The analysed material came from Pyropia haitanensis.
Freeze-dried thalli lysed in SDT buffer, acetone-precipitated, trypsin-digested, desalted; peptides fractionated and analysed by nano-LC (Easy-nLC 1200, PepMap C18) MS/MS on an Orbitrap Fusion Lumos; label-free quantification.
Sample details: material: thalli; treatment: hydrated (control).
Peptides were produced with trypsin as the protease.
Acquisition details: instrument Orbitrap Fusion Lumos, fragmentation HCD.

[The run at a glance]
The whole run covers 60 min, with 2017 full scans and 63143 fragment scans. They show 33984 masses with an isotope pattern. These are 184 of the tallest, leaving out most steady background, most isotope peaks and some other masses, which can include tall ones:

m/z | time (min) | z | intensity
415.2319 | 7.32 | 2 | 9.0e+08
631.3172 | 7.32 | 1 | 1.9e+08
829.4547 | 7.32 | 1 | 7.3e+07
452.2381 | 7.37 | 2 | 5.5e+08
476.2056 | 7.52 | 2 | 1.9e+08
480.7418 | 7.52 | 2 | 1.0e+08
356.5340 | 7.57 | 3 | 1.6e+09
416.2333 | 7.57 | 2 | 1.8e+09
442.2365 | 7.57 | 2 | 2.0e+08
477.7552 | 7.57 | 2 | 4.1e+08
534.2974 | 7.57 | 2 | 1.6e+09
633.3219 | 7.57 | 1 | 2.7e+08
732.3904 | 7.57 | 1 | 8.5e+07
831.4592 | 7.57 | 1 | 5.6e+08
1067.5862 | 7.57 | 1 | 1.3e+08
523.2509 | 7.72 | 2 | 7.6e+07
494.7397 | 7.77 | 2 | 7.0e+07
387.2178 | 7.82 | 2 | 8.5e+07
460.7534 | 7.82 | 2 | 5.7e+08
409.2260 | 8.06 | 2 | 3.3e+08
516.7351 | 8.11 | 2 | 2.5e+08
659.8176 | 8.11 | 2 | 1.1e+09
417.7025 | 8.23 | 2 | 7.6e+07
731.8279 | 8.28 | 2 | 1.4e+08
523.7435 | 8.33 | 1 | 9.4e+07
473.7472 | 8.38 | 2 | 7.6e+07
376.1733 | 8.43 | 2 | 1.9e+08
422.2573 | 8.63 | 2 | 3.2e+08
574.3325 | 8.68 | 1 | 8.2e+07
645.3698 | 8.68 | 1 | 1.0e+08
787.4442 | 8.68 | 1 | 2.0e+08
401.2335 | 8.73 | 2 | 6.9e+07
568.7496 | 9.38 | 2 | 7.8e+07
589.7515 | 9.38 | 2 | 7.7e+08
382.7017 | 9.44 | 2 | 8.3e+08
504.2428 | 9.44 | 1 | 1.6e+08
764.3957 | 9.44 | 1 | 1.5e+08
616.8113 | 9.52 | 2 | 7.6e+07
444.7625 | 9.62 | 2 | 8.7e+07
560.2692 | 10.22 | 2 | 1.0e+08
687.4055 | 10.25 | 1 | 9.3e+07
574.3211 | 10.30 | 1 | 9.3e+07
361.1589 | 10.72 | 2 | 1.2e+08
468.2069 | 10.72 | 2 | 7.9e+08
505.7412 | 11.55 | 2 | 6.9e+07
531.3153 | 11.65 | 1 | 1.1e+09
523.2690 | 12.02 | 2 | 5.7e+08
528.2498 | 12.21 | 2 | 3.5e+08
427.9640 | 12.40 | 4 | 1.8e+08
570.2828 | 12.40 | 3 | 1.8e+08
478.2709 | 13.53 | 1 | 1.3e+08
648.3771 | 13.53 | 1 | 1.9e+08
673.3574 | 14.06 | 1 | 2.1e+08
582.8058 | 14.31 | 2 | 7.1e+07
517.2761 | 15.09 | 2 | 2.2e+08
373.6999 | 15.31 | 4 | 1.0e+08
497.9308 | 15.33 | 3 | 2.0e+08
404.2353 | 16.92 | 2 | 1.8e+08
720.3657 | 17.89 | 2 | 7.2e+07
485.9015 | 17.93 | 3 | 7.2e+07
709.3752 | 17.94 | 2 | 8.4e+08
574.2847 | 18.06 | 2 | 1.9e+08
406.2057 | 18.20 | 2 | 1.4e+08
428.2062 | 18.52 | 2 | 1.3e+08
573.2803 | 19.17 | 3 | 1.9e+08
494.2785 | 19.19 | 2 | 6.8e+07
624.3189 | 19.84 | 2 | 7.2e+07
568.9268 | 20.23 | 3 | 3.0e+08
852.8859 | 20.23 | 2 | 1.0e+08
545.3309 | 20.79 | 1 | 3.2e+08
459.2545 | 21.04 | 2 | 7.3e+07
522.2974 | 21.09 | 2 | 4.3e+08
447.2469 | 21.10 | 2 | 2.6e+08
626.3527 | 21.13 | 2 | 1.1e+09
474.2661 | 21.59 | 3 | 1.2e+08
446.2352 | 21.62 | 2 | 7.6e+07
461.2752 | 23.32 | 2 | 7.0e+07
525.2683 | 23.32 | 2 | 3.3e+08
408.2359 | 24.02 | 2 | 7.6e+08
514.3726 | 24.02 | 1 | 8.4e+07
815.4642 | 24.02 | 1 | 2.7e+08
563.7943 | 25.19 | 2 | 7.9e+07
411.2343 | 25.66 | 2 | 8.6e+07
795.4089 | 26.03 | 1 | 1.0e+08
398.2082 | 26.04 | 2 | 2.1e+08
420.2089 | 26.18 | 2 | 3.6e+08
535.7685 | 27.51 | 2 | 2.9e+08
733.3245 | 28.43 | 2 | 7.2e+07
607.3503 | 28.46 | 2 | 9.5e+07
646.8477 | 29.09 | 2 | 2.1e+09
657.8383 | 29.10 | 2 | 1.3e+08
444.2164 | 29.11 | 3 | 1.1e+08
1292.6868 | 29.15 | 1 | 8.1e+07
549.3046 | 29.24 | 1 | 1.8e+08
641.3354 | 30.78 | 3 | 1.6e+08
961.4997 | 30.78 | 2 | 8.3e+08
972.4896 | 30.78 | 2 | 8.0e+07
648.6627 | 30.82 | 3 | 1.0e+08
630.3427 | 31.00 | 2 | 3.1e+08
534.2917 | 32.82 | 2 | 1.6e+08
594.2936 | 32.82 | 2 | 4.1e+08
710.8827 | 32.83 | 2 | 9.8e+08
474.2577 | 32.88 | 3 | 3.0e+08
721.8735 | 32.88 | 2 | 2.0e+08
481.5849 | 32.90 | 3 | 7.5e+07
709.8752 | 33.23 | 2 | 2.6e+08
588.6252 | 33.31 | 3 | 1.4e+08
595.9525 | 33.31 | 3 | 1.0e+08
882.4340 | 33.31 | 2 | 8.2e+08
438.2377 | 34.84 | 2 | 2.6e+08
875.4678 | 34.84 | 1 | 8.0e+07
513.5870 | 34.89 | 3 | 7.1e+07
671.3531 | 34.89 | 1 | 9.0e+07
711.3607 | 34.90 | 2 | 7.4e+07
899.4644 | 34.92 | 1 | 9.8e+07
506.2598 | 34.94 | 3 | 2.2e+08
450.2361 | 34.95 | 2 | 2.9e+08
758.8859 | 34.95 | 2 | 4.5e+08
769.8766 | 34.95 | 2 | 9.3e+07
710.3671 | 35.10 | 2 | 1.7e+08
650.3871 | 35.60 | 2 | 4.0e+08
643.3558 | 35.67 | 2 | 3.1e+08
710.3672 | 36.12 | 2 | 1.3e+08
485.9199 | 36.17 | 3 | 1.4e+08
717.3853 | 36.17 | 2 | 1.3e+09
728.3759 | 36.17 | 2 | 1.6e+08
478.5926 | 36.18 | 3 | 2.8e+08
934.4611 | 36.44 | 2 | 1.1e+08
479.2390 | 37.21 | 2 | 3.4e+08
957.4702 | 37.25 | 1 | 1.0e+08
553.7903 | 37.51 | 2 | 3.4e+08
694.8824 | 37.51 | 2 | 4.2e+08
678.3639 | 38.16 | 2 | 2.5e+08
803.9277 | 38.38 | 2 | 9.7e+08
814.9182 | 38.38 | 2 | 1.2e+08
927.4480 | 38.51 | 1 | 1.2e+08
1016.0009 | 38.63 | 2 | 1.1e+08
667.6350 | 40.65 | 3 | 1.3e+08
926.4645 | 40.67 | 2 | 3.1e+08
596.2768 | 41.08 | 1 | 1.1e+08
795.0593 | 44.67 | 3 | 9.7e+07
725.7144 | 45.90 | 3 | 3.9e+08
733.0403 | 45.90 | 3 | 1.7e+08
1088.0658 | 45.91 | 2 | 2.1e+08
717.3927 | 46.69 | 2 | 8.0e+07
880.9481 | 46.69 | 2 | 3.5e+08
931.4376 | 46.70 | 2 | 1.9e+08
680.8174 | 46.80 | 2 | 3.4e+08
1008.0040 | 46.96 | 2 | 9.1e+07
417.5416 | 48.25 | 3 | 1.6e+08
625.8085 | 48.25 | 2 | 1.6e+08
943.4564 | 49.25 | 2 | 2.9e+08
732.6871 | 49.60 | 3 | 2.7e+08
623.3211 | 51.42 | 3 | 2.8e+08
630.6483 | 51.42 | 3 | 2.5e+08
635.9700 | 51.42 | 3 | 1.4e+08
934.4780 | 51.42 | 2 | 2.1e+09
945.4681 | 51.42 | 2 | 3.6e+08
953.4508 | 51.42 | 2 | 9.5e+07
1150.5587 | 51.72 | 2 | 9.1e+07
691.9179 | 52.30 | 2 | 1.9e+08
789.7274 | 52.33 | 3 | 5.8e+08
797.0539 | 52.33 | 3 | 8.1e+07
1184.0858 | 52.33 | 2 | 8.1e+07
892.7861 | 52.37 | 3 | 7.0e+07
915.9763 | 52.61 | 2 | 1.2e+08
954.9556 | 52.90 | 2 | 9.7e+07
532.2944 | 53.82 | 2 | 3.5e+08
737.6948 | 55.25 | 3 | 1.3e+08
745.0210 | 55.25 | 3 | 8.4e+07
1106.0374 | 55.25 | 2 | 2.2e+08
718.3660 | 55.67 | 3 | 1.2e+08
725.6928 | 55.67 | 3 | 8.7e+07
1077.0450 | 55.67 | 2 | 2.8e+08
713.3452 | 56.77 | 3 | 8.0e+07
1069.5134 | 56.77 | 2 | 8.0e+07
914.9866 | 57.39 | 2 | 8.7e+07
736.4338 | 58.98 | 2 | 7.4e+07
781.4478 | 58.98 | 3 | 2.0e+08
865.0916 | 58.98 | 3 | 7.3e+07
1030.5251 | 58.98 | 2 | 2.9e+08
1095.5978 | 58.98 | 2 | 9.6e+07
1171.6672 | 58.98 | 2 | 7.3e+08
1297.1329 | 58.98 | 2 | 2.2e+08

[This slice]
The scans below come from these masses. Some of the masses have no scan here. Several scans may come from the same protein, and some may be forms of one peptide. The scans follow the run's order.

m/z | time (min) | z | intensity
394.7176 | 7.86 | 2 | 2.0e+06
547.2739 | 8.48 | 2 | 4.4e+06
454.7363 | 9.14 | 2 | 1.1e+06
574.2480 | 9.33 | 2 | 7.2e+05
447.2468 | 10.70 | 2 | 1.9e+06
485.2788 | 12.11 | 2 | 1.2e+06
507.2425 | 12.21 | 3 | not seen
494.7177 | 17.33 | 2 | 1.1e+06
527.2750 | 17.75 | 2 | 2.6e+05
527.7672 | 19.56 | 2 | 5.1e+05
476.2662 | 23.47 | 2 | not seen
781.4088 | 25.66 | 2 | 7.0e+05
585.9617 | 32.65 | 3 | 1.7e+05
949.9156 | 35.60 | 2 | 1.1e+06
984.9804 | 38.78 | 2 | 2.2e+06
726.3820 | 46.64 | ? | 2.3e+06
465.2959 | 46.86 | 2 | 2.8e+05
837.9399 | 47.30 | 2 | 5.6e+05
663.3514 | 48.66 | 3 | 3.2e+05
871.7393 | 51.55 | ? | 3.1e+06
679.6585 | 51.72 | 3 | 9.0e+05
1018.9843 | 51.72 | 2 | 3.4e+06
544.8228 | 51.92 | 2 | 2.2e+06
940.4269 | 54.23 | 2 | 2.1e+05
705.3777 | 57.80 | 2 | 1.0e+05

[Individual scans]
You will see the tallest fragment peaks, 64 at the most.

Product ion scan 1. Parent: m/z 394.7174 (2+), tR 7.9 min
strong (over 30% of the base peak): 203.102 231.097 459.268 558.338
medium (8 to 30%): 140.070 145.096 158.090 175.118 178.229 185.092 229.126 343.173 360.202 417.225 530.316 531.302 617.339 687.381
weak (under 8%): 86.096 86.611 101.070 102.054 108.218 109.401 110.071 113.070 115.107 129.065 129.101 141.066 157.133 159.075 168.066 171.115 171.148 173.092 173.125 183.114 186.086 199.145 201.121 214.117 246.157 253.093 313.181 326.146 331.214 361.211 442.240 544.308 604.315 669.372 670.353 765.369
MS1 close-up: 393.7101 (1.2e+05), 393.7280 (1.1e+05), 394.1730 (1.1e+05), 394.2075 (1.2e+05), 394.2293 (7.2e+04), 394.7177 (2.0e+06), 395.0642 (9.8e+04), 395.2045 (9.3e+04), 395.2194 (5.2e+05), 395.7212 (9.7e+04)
Ions assigned: y_1 at 175.12, y_2 at 246.16, y_3 at 360.20, y_4 at 459.27, y_5 at 558.34, y_6 at 687.38, b_2 at 231.10, y_1-NH3 at 158.09, y_2-NH3 at 229.13, y_3-NH3 at 343.17, y_4-NH3 at 442.24, y_6-H2O at 669.37, y_6-NH3 at 670.35, a_2 at 203.10, internal-VV-CO at 171.15, internal-NA at 186.09, internal-VV at 199.15, E immonium at 102.05
Peptide matches:
1) TEVVNAR - 99%
Source protein: Uncharacterized protein (I4F81_009158, A0ACC3C8Y9, Pyropia yezoensis)

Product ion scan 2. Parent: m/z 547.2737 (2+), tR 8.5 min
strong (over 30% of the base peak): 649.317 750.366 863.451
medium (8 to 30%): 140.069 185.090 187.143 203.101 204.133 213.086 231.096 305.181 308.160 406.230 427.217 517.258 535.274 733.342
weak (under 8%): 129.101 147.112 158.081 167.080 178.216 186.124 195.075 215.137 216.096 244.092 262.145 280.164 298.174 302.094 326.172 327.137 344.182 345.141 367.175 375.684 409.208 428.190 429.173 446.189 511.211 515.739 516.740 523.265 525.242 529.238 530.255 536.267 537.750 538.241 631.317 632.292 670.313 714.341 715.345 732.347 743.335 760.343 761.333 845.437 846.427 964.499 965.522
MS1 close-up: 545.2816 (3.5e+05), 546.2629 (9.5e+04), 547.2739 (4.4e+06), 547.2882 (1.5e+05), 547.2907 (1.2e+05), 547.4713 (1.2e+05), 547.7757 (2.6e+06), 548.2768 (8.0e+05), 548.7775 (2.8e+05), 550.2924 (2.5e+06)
Ions assigned: y_1 at 147.11, y_2 at 204.13, y_3 at 305.18, y_4 at 406.23, y_5 at 535.27, y_6 at 649.32, y_7 at 750.37, y_7(2+) at 375.68, y_8 at 863.45, y_9 at 964.50, b_2 at 231.10, b_3 at 344.18, y_1-H2O at 129.10, y_2-H2O at 186.12, y_5-H2O at 517.26, y_6-H2O at 631.32, y_6-NH3 at 632.29, y_7-H2O at 732.35, y_7-NH3 at 733.34, y_7-NH3(2+) at 367.18, y_8-H2O at 845.44, y_8-NH3 at 846.43, b_2-H2O at 213.09, b_3-H2O at 326.17, b_4-H2O at 427.22, b_6-H2O at 670.31, a_2 at 203.10, internal-NE at 244.09, internal-TNE at 345.14, internal-TNET at 446.19
Peptide matches:
1) ETITNETTGK - 99%
Source protein: Uncharacterized protein (I4F81_011338, A0ACC3CFT9, Pyropia yezoensis)

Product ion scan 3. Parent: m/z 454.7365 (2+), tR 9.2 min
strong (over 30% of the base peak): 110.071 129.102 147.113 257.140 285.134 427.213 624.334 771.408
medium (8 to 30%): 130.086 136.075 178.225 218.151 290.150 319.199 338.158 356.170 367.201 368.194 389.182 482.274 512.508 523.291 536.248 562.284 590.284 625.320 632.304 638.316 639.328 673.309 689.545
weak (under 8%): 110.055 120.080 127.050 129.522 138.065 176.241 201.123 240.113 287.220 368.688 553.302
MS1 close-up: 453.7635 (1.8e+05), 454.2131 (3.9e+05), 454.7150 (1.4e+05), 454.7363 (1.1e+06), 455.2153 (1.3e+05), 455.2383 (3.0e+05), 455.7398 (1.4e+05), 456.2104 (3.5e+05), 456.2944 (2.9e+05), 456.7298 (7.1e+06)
Ions assigned: y_1 at 147.11, y_2 at 218.15, y_3 at 319.20, y_5 at 553.30, y_6 at 624.33, y_7 at 771.41, b_2 at 285.13, b_3 at 356.17, b_4 at 427.21, b_5 at 590.28, y_1-H2O at 129.10, y_1-NH3 at 130.09, y_2-NH3 at 201.12, b_3-H2O at 338.16, b_6-H2O at 673.31, a_2 at 257.14, a_5 at 562.28, internal-FAA at 290.15, H immonium at 110.07, F immonium at 120.08, Y immonium at 136.08
Peptide matches:
1) HFAAYTAK - 99%
Source protein: Uncharacterized protein (I4F81_006275, A0ACC3C1T1, Pyropia yezoensis)

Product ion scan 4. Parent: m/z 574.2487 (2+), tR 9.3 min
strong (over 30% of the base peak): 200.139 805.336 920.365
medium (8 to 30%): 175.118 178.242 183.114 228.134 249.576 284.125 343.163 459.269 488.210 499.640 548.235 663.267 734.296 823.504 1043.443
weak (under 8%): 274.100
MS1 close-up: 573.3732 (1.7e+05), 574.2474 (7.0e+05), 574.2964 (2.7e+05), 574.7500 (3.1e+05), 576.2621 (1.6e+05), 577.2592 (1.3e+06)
Ions assigned: y_1 at 175.12, y_4 at 548.24, y_5 at 663.27, y_6 at 734.30, y_7 at 805.34, y_8 at 920.37, b_2 at 228.13, b_3 at 343.16, a_2 at 200.14
Peptide matches:
1) NLDAADDEER - 99%
Source protein: Uncharacterized protein (I4F81_000713, A0ACC3BJF5, Pyropia yezoensis)

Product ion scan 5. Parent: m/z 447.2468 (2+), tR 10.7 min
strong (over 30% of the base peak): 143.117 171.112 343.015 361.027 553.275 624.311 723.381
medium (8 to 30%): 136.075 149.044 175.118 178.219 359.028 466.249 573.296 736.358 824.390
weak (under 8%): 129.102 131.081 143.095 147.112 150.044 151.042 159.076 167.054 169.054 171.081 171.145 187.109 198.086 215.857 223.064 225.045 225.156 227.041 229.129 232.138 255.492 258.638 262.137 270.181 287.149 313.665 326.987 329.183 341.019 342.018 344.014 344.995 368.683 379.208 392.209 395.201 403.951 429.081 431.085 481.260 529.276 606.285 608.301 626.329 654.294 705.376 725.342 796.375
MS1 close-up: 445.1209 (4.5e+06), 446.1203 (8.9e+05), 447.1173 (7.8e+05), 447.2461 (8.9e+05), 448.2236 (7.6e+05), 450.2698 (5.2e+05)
Ions assigned: y_1 at 175.12, y_4 at 466.25, y_5 at 553.28, y_6 at 624.31, y_7 at 723.38, b_2 at 171.11, b_3 at 270.18, y_2-NH3 at 229.13, y_7-H2O at 705.38, a_2 at 143.12, internal-AS-CO at 131.08, internal-AS at 159.08, Y immonium at 136.08
Peptide matches:
1) AVVASGYAR - 95%
Source protein: Uncharacterized protein (I4F81_011338, A0ACC3CFT9, Pyropia yezoensis)

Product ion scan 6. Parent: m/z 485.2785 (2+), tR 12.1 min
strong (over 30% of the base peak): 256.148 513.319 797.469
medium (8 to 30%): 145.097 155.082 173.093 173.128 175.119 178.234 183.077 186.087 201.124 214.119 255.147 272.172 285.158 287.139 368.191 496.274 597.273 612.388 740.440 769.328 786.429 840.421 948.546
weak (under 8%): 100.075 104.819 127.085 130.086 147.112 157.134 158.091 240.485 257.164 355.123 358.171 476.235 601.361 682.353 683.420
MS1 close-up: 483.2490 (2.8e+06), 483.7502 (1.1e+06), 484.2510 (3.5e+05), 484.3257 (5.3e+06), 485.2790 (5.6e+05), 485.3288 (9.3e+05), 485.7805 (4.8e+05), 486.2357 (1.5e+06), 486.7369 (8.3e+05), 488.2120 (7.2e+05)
Ions assigned: y_1 at 175.12, y_4 at 513.32, y_5 at 612.39, y_6 at 683.42, y_7 at 740.44, y_8 at 797.47, b_2 at 173.09, b_4 at 287.14, b_5 at 358.17, y_1-NH3 at 158.09, b_2-H2O at 155.08, a_2 at 145.10, internal-GGA at 186.09, internal-GGAV at 285.16
Peptide matches:
1) ATGGAVPLQR - 99%
Source protein: Uncharacterized protein (I4F81_001145, A0ACC3BKQ0, Pyropia yezoensis)

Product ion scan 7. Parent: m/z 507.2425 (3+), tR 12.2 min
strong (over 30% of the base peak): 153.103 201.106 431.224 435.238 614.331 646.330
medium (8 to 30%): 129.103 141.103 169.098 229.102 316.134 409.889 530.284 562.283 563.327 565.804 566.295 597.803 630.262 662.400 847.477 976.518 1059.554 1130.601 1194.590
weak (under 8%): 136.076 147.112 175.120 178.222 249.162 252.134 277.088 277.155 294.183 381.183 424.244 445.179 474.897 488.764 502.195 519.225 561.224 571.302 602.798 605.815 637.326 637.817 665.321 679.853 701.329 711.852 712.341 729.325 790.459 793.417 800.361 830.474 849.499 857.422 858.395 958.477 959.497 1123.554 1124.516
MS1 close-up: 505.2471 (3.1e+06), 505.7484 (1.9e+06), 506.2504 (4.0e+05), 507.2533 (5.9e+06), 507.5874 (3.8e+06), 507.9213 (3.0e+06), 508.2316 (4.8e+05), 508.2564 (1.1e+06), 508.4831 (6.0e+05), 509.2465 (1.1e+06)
Ions assigned: none made
Peptide matches: unidentified

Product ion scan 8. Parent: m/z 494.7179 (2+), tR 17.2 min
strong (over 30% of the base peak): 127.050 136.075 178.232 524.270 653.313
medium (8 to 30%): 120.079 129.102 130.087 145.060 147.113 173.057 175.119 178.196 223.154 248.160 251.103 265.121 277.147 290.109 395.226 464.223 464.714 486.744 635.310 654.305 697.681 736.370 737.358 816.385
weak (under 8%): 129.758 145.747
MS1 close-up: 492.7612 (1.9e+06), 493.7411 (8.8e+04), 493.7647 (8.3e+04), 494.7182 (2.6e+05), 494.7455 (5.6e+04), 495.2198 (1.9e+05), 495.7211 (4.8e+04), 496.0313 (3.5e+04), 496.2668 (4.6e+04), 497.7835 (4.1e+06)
Ions assigned: y_1 at 147.11, y_2 at 248.16, y_3 at 395.23, y_4 at 524.27, y_5 at 653.31, y_6 at 816.39, b_2 at 173.06, y_1-H2O at 129.10, y_1-NH3 at 130.09, y_5-H2O at 635.31, a_2 at 145.06, F immonium at 120.08, Y immonium at 136.08
Peptide matches:
1) GDYEEFTK - 99%
Source protein: Uncharacterized protein (I4F81_003582, A0ACC3BTF6, Pyropia yezoensis)

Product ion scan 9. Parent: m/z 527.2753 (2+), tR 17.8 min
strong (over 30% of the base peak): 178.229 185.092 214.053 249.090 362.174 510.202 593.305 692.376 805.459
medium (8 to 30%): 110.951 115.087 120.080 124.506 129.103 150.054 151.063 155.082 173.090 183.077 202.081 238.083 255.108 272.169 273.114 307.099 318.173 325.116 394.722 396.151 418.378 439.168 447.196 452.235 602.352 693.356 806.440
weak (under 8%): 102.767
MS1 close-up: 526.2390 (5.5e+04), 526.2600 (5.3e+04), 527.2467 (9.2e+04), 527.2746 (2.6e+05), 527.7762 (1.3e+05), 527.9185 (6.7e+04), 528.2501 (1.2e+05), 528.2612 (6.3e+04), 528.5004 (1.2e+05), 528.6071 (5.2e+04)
Ions assigned: y_3 at 318.17, y_5 at 593.31, y_6 at 692.38, y_7 at 805.46, b_2 at 249.09, b_3 at 362.17, y_1-H2O at 129.10, y_7-NH3(2+) at 394.72, b_2-CH4SO at 185.09, internal-FQNG at 447.20, F immonium at 120.08
Peptide matches:
1) TM[Oxidation]IVFQNGK - 99%
Source protein: Uncharacterized protein (I4F81_006028, A0ACC3C0T4, Pyropia yezoensis)

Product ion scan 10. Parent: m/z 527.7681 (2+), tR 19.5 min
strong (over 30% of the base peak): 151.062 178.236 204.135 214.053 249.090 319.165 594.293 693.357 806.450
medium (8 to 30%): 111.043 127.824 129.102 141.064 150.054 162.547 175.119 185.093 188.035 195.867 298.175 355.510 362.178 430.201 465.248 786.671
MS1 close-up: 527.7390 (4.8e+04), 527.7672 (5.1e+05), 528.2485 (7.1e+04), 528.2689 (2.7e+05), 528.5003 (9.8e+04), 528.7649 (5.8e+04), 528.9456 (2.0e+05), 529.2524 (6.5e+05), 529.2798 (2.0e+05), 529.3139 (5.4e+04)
Compared with scan 9, the neutral mass is about 0.99 Da heavier. Shared peaks include that scan's b_2 and b_3. Shifted by that mass: that scan's y_3 to 319.17, y_5 to 594.29, y_6 to 693.36, y_7 to 806.45.
Ions assigned: y_2 at 204.14, y_3 at 319.17, y_5 at 594.29, y_6 at 693.36, y_7 at 806.45, b_2 at 249.09, b_3 at 362.18, y_1-H2O at 129.10, y_4-NH3 at 430.20, b_2-CH4SO at 185.09
Peptide matches:
1) TM[Oxidation]IVFQN[Deamidated]GK - 99%
Source protein: Uncharacterized protein (I4F81_006028, A0ACC3C0T4, Pyropia yezoensis)

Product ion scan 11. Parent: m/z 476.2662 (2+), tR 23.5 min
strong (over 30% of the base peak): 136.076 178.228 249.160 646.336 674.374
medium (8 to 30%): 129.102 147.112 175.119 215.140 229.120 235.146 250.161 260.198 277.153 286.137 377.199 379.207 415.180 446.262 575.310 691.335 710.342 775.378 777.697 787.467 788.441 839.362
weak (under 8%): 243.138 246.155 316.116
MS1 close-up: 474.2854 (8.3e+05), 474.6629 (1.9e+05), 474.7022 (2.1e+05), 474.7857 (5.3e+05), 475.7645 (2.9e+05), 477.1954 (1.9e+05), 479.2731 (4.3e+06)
Ions assigned: y_1 at 147.11, y_2 at 260.20, y_4 at 446.26, y_6 at 674.37, y_7 at 787.47, b_2 at 277.15, b_6 at 691.34, y_1-H2O at 129.10, a_2 at 249.16, internal-LD at 229.12, Y immonium at 136.08
Peptide matches:
1) YILDADIK at M+1 - 98%
Source protein: Reverse transcriptase domain-containing protein (orf543, A0A286PT66, Pyropia yezoensis)

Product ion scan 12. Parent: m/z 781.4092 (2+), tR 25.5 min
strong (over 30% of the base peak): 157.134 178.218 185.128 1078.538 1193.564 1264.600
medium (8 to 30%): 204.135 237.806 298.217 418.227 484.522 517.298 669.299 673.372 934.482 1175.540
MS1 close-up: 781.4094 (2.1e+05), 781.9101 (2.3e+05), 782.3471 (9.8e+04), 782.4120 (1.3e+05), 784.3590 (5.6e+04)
Ions assigned: y_2 at 204.14, y_4 at 418.23, y_5 at 517.30, y_10 at 934.48, y_12 at 1078.54, y_13 at 1193.56, y_14 at 1264.60, b_2 at 185.13, a_2 at 157.13
Peptide matches:
1) IALADGSSSSGVVVDGK - 99%
Source protein: Uncharacterized protein (I4F81_000713, A0ACC3BJF5, Pyropia yezoensis)

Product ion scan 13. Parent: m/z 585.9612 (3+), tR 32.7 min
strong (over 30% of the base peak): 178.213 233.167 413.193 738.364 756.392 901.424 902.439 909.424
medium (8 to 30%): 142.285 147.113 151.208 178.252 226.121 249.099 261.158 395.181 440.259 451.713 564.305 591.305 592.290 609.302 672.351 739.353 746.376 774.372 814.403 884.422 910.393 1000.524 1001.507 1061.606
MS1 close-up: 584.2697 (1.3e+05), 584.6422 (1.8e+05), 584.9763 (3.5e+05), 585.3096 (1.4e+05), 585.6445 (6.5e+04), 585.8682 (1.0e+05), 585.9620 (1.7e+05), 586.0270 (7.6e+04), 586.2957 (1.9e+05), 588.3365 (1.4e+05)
Ions assigned: y_1 at 147.11, y_4 at 440.26, y_7 at 814.40, y_8 at 901.42, y_12(2+) at 672.35, b_3 at 413.19, b_5 at 609.30, b_6 at 756.39, b_2-NH3 at 249.10, b_3-H2O at 395.18, b_5-H2O at 591.31, b_5-NH3 at 592.29, b_6-H2O at 738.36, b_6-NH3 at 739.35
Peptide matches:
1) QHFPVFVSDQMVGHK - 99%
Source protein: Small ribosomal subunit protein uS19c (rps19, M9PQZ6, Pyropia haitanensis)

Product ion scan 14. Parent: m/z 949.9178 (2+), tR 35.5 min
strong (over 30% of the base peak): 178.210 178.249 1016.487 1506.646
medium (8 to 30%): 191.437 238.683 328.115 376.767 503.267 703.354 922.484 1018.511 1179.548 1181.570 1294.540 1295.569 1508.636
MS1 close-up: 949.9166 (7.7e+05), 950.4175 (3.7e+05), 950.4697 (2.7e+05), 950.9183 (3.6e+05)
Ions assigned: y_4 at 503.27, y_6 at 703.35, y_9 at 1016.49, y_10 at 1179.55, y_13 at 1506.65, internal-PDD at 328.12
Peptide matches:
1) AGYTPDDYPTDAEWAAR - 90%
Source protein: Uncharacterized protein (I4F81_001145, A0ACC3BKQ0, Pyropia yezoensis)

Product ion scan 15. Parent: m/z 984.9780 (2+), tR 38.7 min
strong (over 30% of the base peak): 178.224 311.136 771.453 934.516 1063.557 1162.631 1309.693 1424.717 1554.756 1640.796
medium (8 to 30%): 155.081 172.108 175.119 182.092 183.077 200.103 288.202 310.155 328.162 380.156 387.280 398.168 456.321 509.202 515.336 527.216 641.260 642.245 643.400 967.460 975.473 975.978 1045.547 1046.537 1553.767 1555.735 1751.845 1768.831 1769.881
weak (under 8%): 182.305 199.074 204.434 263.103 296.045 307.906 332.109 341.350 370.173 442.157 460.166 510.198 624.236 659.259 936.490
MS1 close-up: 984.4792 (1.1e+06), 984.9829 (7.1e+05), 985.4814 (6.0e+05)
Ions assigned: none made
Peptide matches: no peptide assigned
Part of the spectrum fits: QAQSEDFVEYQQQVLR (2+), giving y_1 at 175.12, b_2 at 200.10, y_2 at 288.20, b_3 at 328.16, b_6 at 659.26, y_7 at 934.52, y_8 at 1063.56, y_10 at 1309.69, y_11 at 1424.72, y_12 at 1553.77, y_13 at 1640.80

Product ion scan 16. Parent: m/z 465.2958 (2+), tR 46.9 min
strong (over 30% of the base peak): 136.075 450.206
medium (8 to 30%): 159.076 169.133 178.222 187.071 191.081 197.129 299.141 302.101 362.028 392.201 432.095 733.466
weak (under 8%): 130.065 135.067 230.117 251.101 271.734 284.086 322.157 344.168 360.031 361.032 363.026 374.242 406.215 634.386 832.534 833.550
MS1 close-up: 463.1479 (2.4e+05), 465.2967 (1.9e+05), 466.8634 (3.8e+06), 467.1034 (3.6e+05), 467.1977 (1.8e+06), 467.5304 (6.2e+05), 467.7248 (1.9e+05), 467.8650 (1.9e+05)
Ions assigned: y_3 at 374.24, y_6 at 733.47, y_7 at 832.53, b_2 at 197.13, a_2 at 169.13
Peptide matches:
1) PVVLFNLK - 80%
Source protein: Uncharacterized protein (I4F81_007277, A0ACC3C4E6, Pyropia yezoensis), if the peptide is right

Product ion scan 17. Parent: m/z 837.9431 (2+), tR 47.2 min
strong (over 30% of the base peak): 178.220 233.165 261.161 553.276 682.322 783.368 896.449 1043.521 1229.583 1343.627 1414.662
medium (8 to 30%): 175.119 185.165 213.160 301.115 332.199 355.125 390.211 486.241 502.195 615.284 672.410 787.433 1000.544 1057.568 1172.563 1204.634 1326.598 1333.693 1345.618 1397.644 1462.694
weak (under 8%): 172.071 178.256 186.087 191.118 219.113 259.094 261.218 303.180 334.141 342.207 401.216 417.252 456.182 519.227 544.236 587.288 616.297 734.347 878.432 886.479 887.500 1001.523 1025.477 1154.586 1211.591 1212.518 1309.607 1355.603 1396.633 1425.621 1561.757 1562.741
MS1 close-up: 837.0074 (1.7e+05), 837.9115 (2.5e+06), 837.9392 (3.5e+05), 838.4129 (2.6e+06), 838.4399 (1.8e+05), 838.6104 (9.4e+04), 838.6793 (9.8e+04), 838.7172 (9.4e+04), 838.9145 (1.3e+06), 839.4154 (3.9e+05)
Ions assigned: y_1 at 175.12, y_3 at 417.25, y_6 at 672.41, y_7 at 787.43, y_9 at 1000.54, y_10 at 1057.57, y_11 at 1204.63, y_12 at 1333.69, y_13 at 1462.69, y_14 at 1561.76, b_2 at 213.16, b_3 at 342.21, a_2 at 185.17
Peptide matches:
1) LVEEFGNVDAAIIER - 90%
Source protein: Uncharacterized protein (I4F81_000713, A0ACC3BJF5, Pyropia yezoensis)
Likely co-fragmented peptide: LFANGEFLTEYSGAR (2+), giving b_2 at 261.16, y_3 at 303.18, b_3 at 332.20, y_4 at 390.21, y_5 at 553.28, y_7 at 783.37, y_8 at 896.45, y_9 at 1043.52, y_10 at 1172.56, y_11 at 1229.58, y_12 at 1343.63, y_13 at 1414.66

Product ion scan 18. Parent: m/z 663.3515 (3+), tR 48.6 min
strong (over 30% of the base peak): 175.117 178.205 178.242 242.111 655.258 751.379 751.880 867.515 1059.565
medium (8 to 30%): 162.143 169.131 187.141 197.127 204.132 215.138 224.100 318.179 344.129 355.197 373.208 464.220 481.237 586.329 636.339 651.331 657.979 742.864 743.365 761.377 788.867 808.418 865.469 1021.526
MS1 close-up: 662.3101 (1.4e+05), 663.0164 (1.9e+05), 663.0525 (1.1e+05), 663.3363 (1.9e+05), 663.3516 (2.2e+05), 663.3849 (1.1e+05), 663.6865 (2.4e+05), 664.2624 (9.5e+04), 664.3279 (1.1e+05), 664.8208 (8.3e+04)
Ions assigned: y_2 at 204.13, y_3 at 318.18, y_4 at 481.24, y_8 at 865.47, y_10 at 1059.57, y_14(2+) at 751.38, b_4 at 373.21, y_4-NH3 at 464.22, y_12-H2O(2+) at 636.34, y_14-NH3(2+) at 742.86, b_3-H2O at 242.11, b_4-H2O at 355.20, internal-PDM at 344.13, y_14-NH3(2+)+i at 743.37, y_14(2+)+i at 751.88
Peptide matches:
1) ASTIIPDMVGHTIAVYNGK at M+1 - 90%
Source protein: Small ribosomal subunit protein uS19c (rps19, M9PQZ6, Pyropia haitanensis)

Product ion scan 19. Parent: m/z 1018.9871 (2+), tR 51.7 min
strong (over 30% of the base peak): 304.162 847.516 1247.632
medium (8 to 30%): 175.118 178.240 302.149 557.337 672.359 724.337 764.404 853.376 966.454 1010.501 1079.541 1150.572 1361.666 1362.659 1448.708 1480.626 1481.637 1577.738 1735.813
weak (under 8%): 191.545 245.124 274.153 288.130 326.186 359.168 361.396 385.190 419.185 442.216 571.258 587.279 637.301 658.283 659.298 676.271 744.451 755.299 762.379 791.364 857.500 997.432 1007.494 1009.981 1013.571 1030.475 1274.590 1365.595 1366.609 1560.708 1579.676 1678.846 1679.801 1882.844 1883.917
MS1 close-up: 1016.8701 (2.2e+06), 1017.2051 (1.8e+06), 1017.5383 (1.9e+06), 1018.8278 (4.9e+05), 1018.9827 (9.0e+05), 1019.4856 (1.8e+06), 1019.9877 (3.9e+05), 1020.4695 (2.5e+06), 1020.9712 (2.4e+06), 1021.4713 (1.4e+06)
Ions assigned: y_1 at 175.12, y_2 at 304.16, y_3 at 419.19, y_5 at 637.30, y_6 at 724.34, y_7 at 853.38, y_8 at 966.45, y_9 at 1079.54, y_10 at 1150.57, y_11 at 1247.63, y_12 at 1361.67, y_13 at 1448.71, y_14 at 1577.74, y_16 at 1735.81, b_3 at 302.15, b_4 at 359.17, y_14-NH3 at 1560.71, b_5-H2O at 442.22, b_6-H2O at 571.26, b_7-H2O at 658.28, a_3 at 274.15, precursor-H2O(2+) at 1009.98, y_12+i at 1362.66
Peptide matches:
1) GPFGTESNPALIESAFDER - 99%
Source protein: Uncharacterized protein (I4F81_009473, A0ACC3CB18, Pyropia yezoensis)

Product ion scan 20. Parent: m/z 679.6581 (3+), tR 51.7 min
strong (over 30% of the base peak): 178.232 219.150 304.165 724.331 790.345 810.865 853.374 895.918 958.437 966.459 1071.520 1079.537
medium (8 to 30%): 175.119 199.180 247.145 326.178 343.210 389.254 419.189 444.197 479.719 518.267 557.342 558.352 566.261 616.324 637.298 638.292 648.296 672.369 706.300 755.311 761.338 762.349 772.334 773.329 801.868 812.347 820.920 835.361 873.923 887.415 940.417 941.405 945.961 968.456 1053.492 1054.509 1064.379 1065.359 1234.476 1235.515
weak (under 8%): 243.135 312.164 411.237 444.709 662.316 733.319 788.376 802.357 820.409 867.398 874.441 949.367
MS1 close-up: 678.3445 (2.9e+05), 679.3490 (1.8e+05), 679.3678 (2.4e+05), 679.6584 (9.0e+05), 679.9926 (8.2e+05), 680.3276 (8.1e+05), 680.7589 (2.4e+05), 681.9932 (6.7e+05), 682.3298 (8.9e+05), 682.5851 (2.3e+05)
Same neutral mass as scan 19, in a different charge state and at about the same time. The peaks in common include that scan's y_1, y_2, y_3, y_5, y_6, y_7, y_8 and y_9.
Ions assigned: y_1 at 175.12, y_2 at 304.17, y_3 at 419.19, y_4 at 566.26, y_5 at 637.30, y_6 at 724.33, y_7 at 853.37, y_8 at 966.46, y_9 at 1079.54, b_8 at 790.35, b_10 at 958.44, b_11 at 1071.52, y_7-H2O at 835.36, b_8-H2O at 772.33, b_8-NH3 at 773.33, b_10-H2O at 940.42, b_10-NH3 at 941.41, b_11-H2O at 1053.49, b_11-NH3 at 1054.51, a_8 at 762.35, internal-IE at 243.14
Peptide matches:
1) GPFGTESNPALIESAFDER - 99%
Source protein: Uncharacterized protein (I4F81_009473, A0ACC3CB18, Pyropia yezoensis)

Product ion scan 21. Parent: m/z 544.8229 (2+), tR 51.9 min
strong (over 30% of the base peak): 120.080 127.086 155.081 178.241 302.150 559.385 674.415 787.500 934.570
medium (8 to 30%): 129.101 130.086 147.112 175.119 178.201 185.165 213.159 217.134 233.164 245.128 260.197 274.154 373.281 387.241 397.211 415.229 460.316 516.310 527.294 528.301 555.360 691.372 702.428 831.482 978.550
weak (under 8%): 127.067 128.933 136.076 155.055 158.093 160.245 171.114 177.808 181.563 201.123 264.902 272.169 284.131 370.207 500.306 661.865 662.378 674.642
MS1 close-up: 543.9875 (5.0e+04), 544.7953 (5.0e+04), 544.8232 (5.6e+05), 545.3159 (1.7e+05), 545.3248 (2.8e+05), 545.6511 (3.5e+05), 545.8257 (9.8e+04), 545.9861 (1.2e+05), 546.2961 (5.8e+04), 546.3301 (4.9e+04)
Ions assigned: y_1 at 147.11, y_2 at 260.20, y_3 at 373.28, y_4 at 460.32, y_5 at 559.39, y_6 at 674.42, y_7 at 787.50, y_8 at 934.57, y_9(2+) at 516.31, b_2 at 155.08, b_3 at 302.15, b_4 at 415.23, y_1-H2O at 129.10, y_1-NH3 at 130.09, a_2 at 127.09, a_3 at 274.15, a_4 at 387.24, internal-SL at 201.12, internal-PF-CO at 217.13, internal-PF at 245.13, F immonium at 120.08
Peptide matches:
1) GPFIDVSLLK - 99%
Source protein: Small ribosomal subunit protein uS19c (rps19, M9PQZ6, Pyropia haitanensis)

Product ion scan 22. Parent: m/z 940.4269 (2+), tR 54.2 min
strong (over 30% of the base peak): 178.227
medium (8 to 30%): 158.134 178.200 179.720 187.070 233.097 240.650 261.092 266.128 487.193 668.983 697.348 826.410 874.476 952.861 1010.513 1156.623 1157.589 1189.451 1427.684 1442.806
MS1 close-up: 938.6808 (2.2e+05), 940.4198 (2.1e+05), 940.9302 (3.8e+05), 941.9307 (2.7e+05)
Ions assigned: y_7 at 697.35, y_8 at 826.41, y_10 at 1010.51, y_11 at 1157.59, b_2 at 261.09, a_2 at 233.10
Peptide matches:
1) MEEGEFFAIETFGSTGK - 90%
Source protein: Uncharacterized protein (I4F81_005925, A0ACC3C0P5, Pyropia yezoensis)

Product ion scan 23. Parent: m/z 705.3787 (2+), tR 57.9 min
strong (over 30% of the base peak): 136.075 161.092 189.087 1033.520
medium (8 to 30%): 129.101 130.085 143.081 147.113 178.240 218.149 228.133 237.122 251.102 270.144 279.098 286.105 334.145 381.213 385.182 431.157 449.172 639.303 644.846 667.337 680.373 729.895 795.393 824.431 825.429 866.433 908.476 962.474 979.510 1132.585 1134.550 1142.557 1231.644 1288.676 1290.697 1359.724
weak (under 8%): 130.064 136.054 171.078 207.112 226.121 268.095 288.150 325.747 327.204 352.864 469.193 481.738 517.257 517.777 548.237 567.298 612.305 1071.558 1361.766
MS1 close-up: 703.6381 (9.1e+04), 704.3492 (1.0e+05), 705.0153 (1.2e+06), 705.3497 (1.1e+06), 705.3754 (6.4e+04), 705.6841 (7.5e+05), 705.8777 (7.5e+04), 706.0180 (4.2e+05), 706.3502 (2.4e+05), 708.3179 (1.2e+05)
Ions assigned: none made
Peptide matches: no confident match

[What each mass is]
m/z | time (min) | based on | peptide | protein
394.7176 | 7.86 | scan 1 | TEVVNAR | Uncharacterized protein (A0ACC3C8Y9)
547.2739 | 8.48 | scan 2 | ETITNETTGK | Uncharacterized protein (A0ACC3CFT9)
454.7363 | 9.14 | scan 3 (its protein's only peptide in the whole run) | HFAAYTAK | Uncharacterized protein (A0ACC3C1T1) (rests on one peptide)
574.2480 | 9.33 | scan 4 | NLDAADDEER | Uncharacterized protein (A0ACC3BJF5)
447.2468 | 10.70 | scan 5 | AVVASGYAR | Uncharacterized protein (A0ACC3CFT9)
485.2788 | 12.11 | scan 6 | ATGGAVPLQR | Uncharacterized protein (A0ACC3BKQ0)
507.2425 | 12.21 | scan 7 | not assigned | -
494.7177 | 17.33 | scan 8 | GDYEEFTK | Uncharacterized protein (A0ACC3BTF6)
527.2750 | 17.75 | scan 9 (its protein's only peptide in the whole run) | TM[Oxidation]IVFQNGK | Uncharacterized protein (A0ACC3C0T4) (rests on one peptide)
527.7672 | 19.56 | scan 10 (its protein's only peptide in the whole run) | TM[Oxidation]IVFQN[Deamidated]GK | Uncharacterized protein (A0ACC3C0T4) (rests on one peptide)
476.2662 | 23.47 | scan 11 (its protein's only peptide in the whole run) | YILDADIK at M+1 | orf543 (rests on one peptide)
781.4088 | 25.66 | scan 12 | IALADGSSSSGVVVDGK | Uncharacterized protein (A0ACC3BJF5)
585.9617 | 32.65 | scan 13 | QHFPVFVSDQMVGHK | rps19
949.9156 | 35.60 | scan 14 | AGYTPDDYPTDAEWAAR | Uncharacterized protein (A0ACC3BKQ0)
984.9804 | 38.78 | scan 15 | not assigned | -
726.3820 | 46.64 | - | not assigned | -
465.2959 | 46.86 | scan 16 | PVVLFNLK (uncertain) | Uncharacterized protein (A0ACC3C4E6), if the peptide is right
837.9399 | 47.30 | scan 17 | LVEEFGNVDAAIIER | Uncharacterized protein (A0ACC3BJF5)
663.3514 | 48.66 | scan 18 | ASTIIPDMVGHTIAVYNGK at M+1 | rps19
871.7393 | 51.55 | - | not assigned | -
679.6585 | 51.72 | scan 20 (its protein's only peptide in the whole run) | GPFGTESNPALIESAFDER | Uncharacterized protein (A0ACC3CB18) (rests on one peptide)
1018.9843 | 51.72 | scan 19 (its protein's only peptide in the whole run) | GPFGTESNPALIESAFDER | Uncharacterized protein (A0ACC3CB18) (rests on one peptide)
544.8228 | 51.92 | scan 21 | GPFIDVSLLK | rps19
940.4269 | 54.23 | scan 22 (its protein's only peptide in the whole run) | MEEGEFFAIETFGSTGK | Uncharacterized protein (A0ACC3C0P5) (rests on one peptide)
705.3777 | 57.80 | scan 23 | not assigned | -

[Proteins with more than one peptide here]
- Scans 2 and 5: 2 peptides of Uncharacterized protein (I4F81_011338, A0ACC3CFT9, Pyropia yezoensis). These scans cover residues 172-180 and 218-227 of its 260 residues.
- Scans 4, 12 and 17: 3 peptides of Uncharacterized protein (I4F81_000713, A0ACC3BJF5, Pyropia yezoensis). These scans cover residues 194-203, 328-344 and 353-367 of its 441 residues.
- Scans 6 and 14: 2 peptides of Uncharacterized protein (I4F81_001145, A0ACC3BKQ0, Pyropia yezoensis). These scans cover residues 270-279 and 335-351 of its 540 residues.
- Scans 13, 18 and 21: 3 peptides of Small ribosomal subunit protein uS19c (rps19, M9PQZ6, Pyropia haitanensis). These scans cover residues 8-17 and 37-70 of its 92 residues.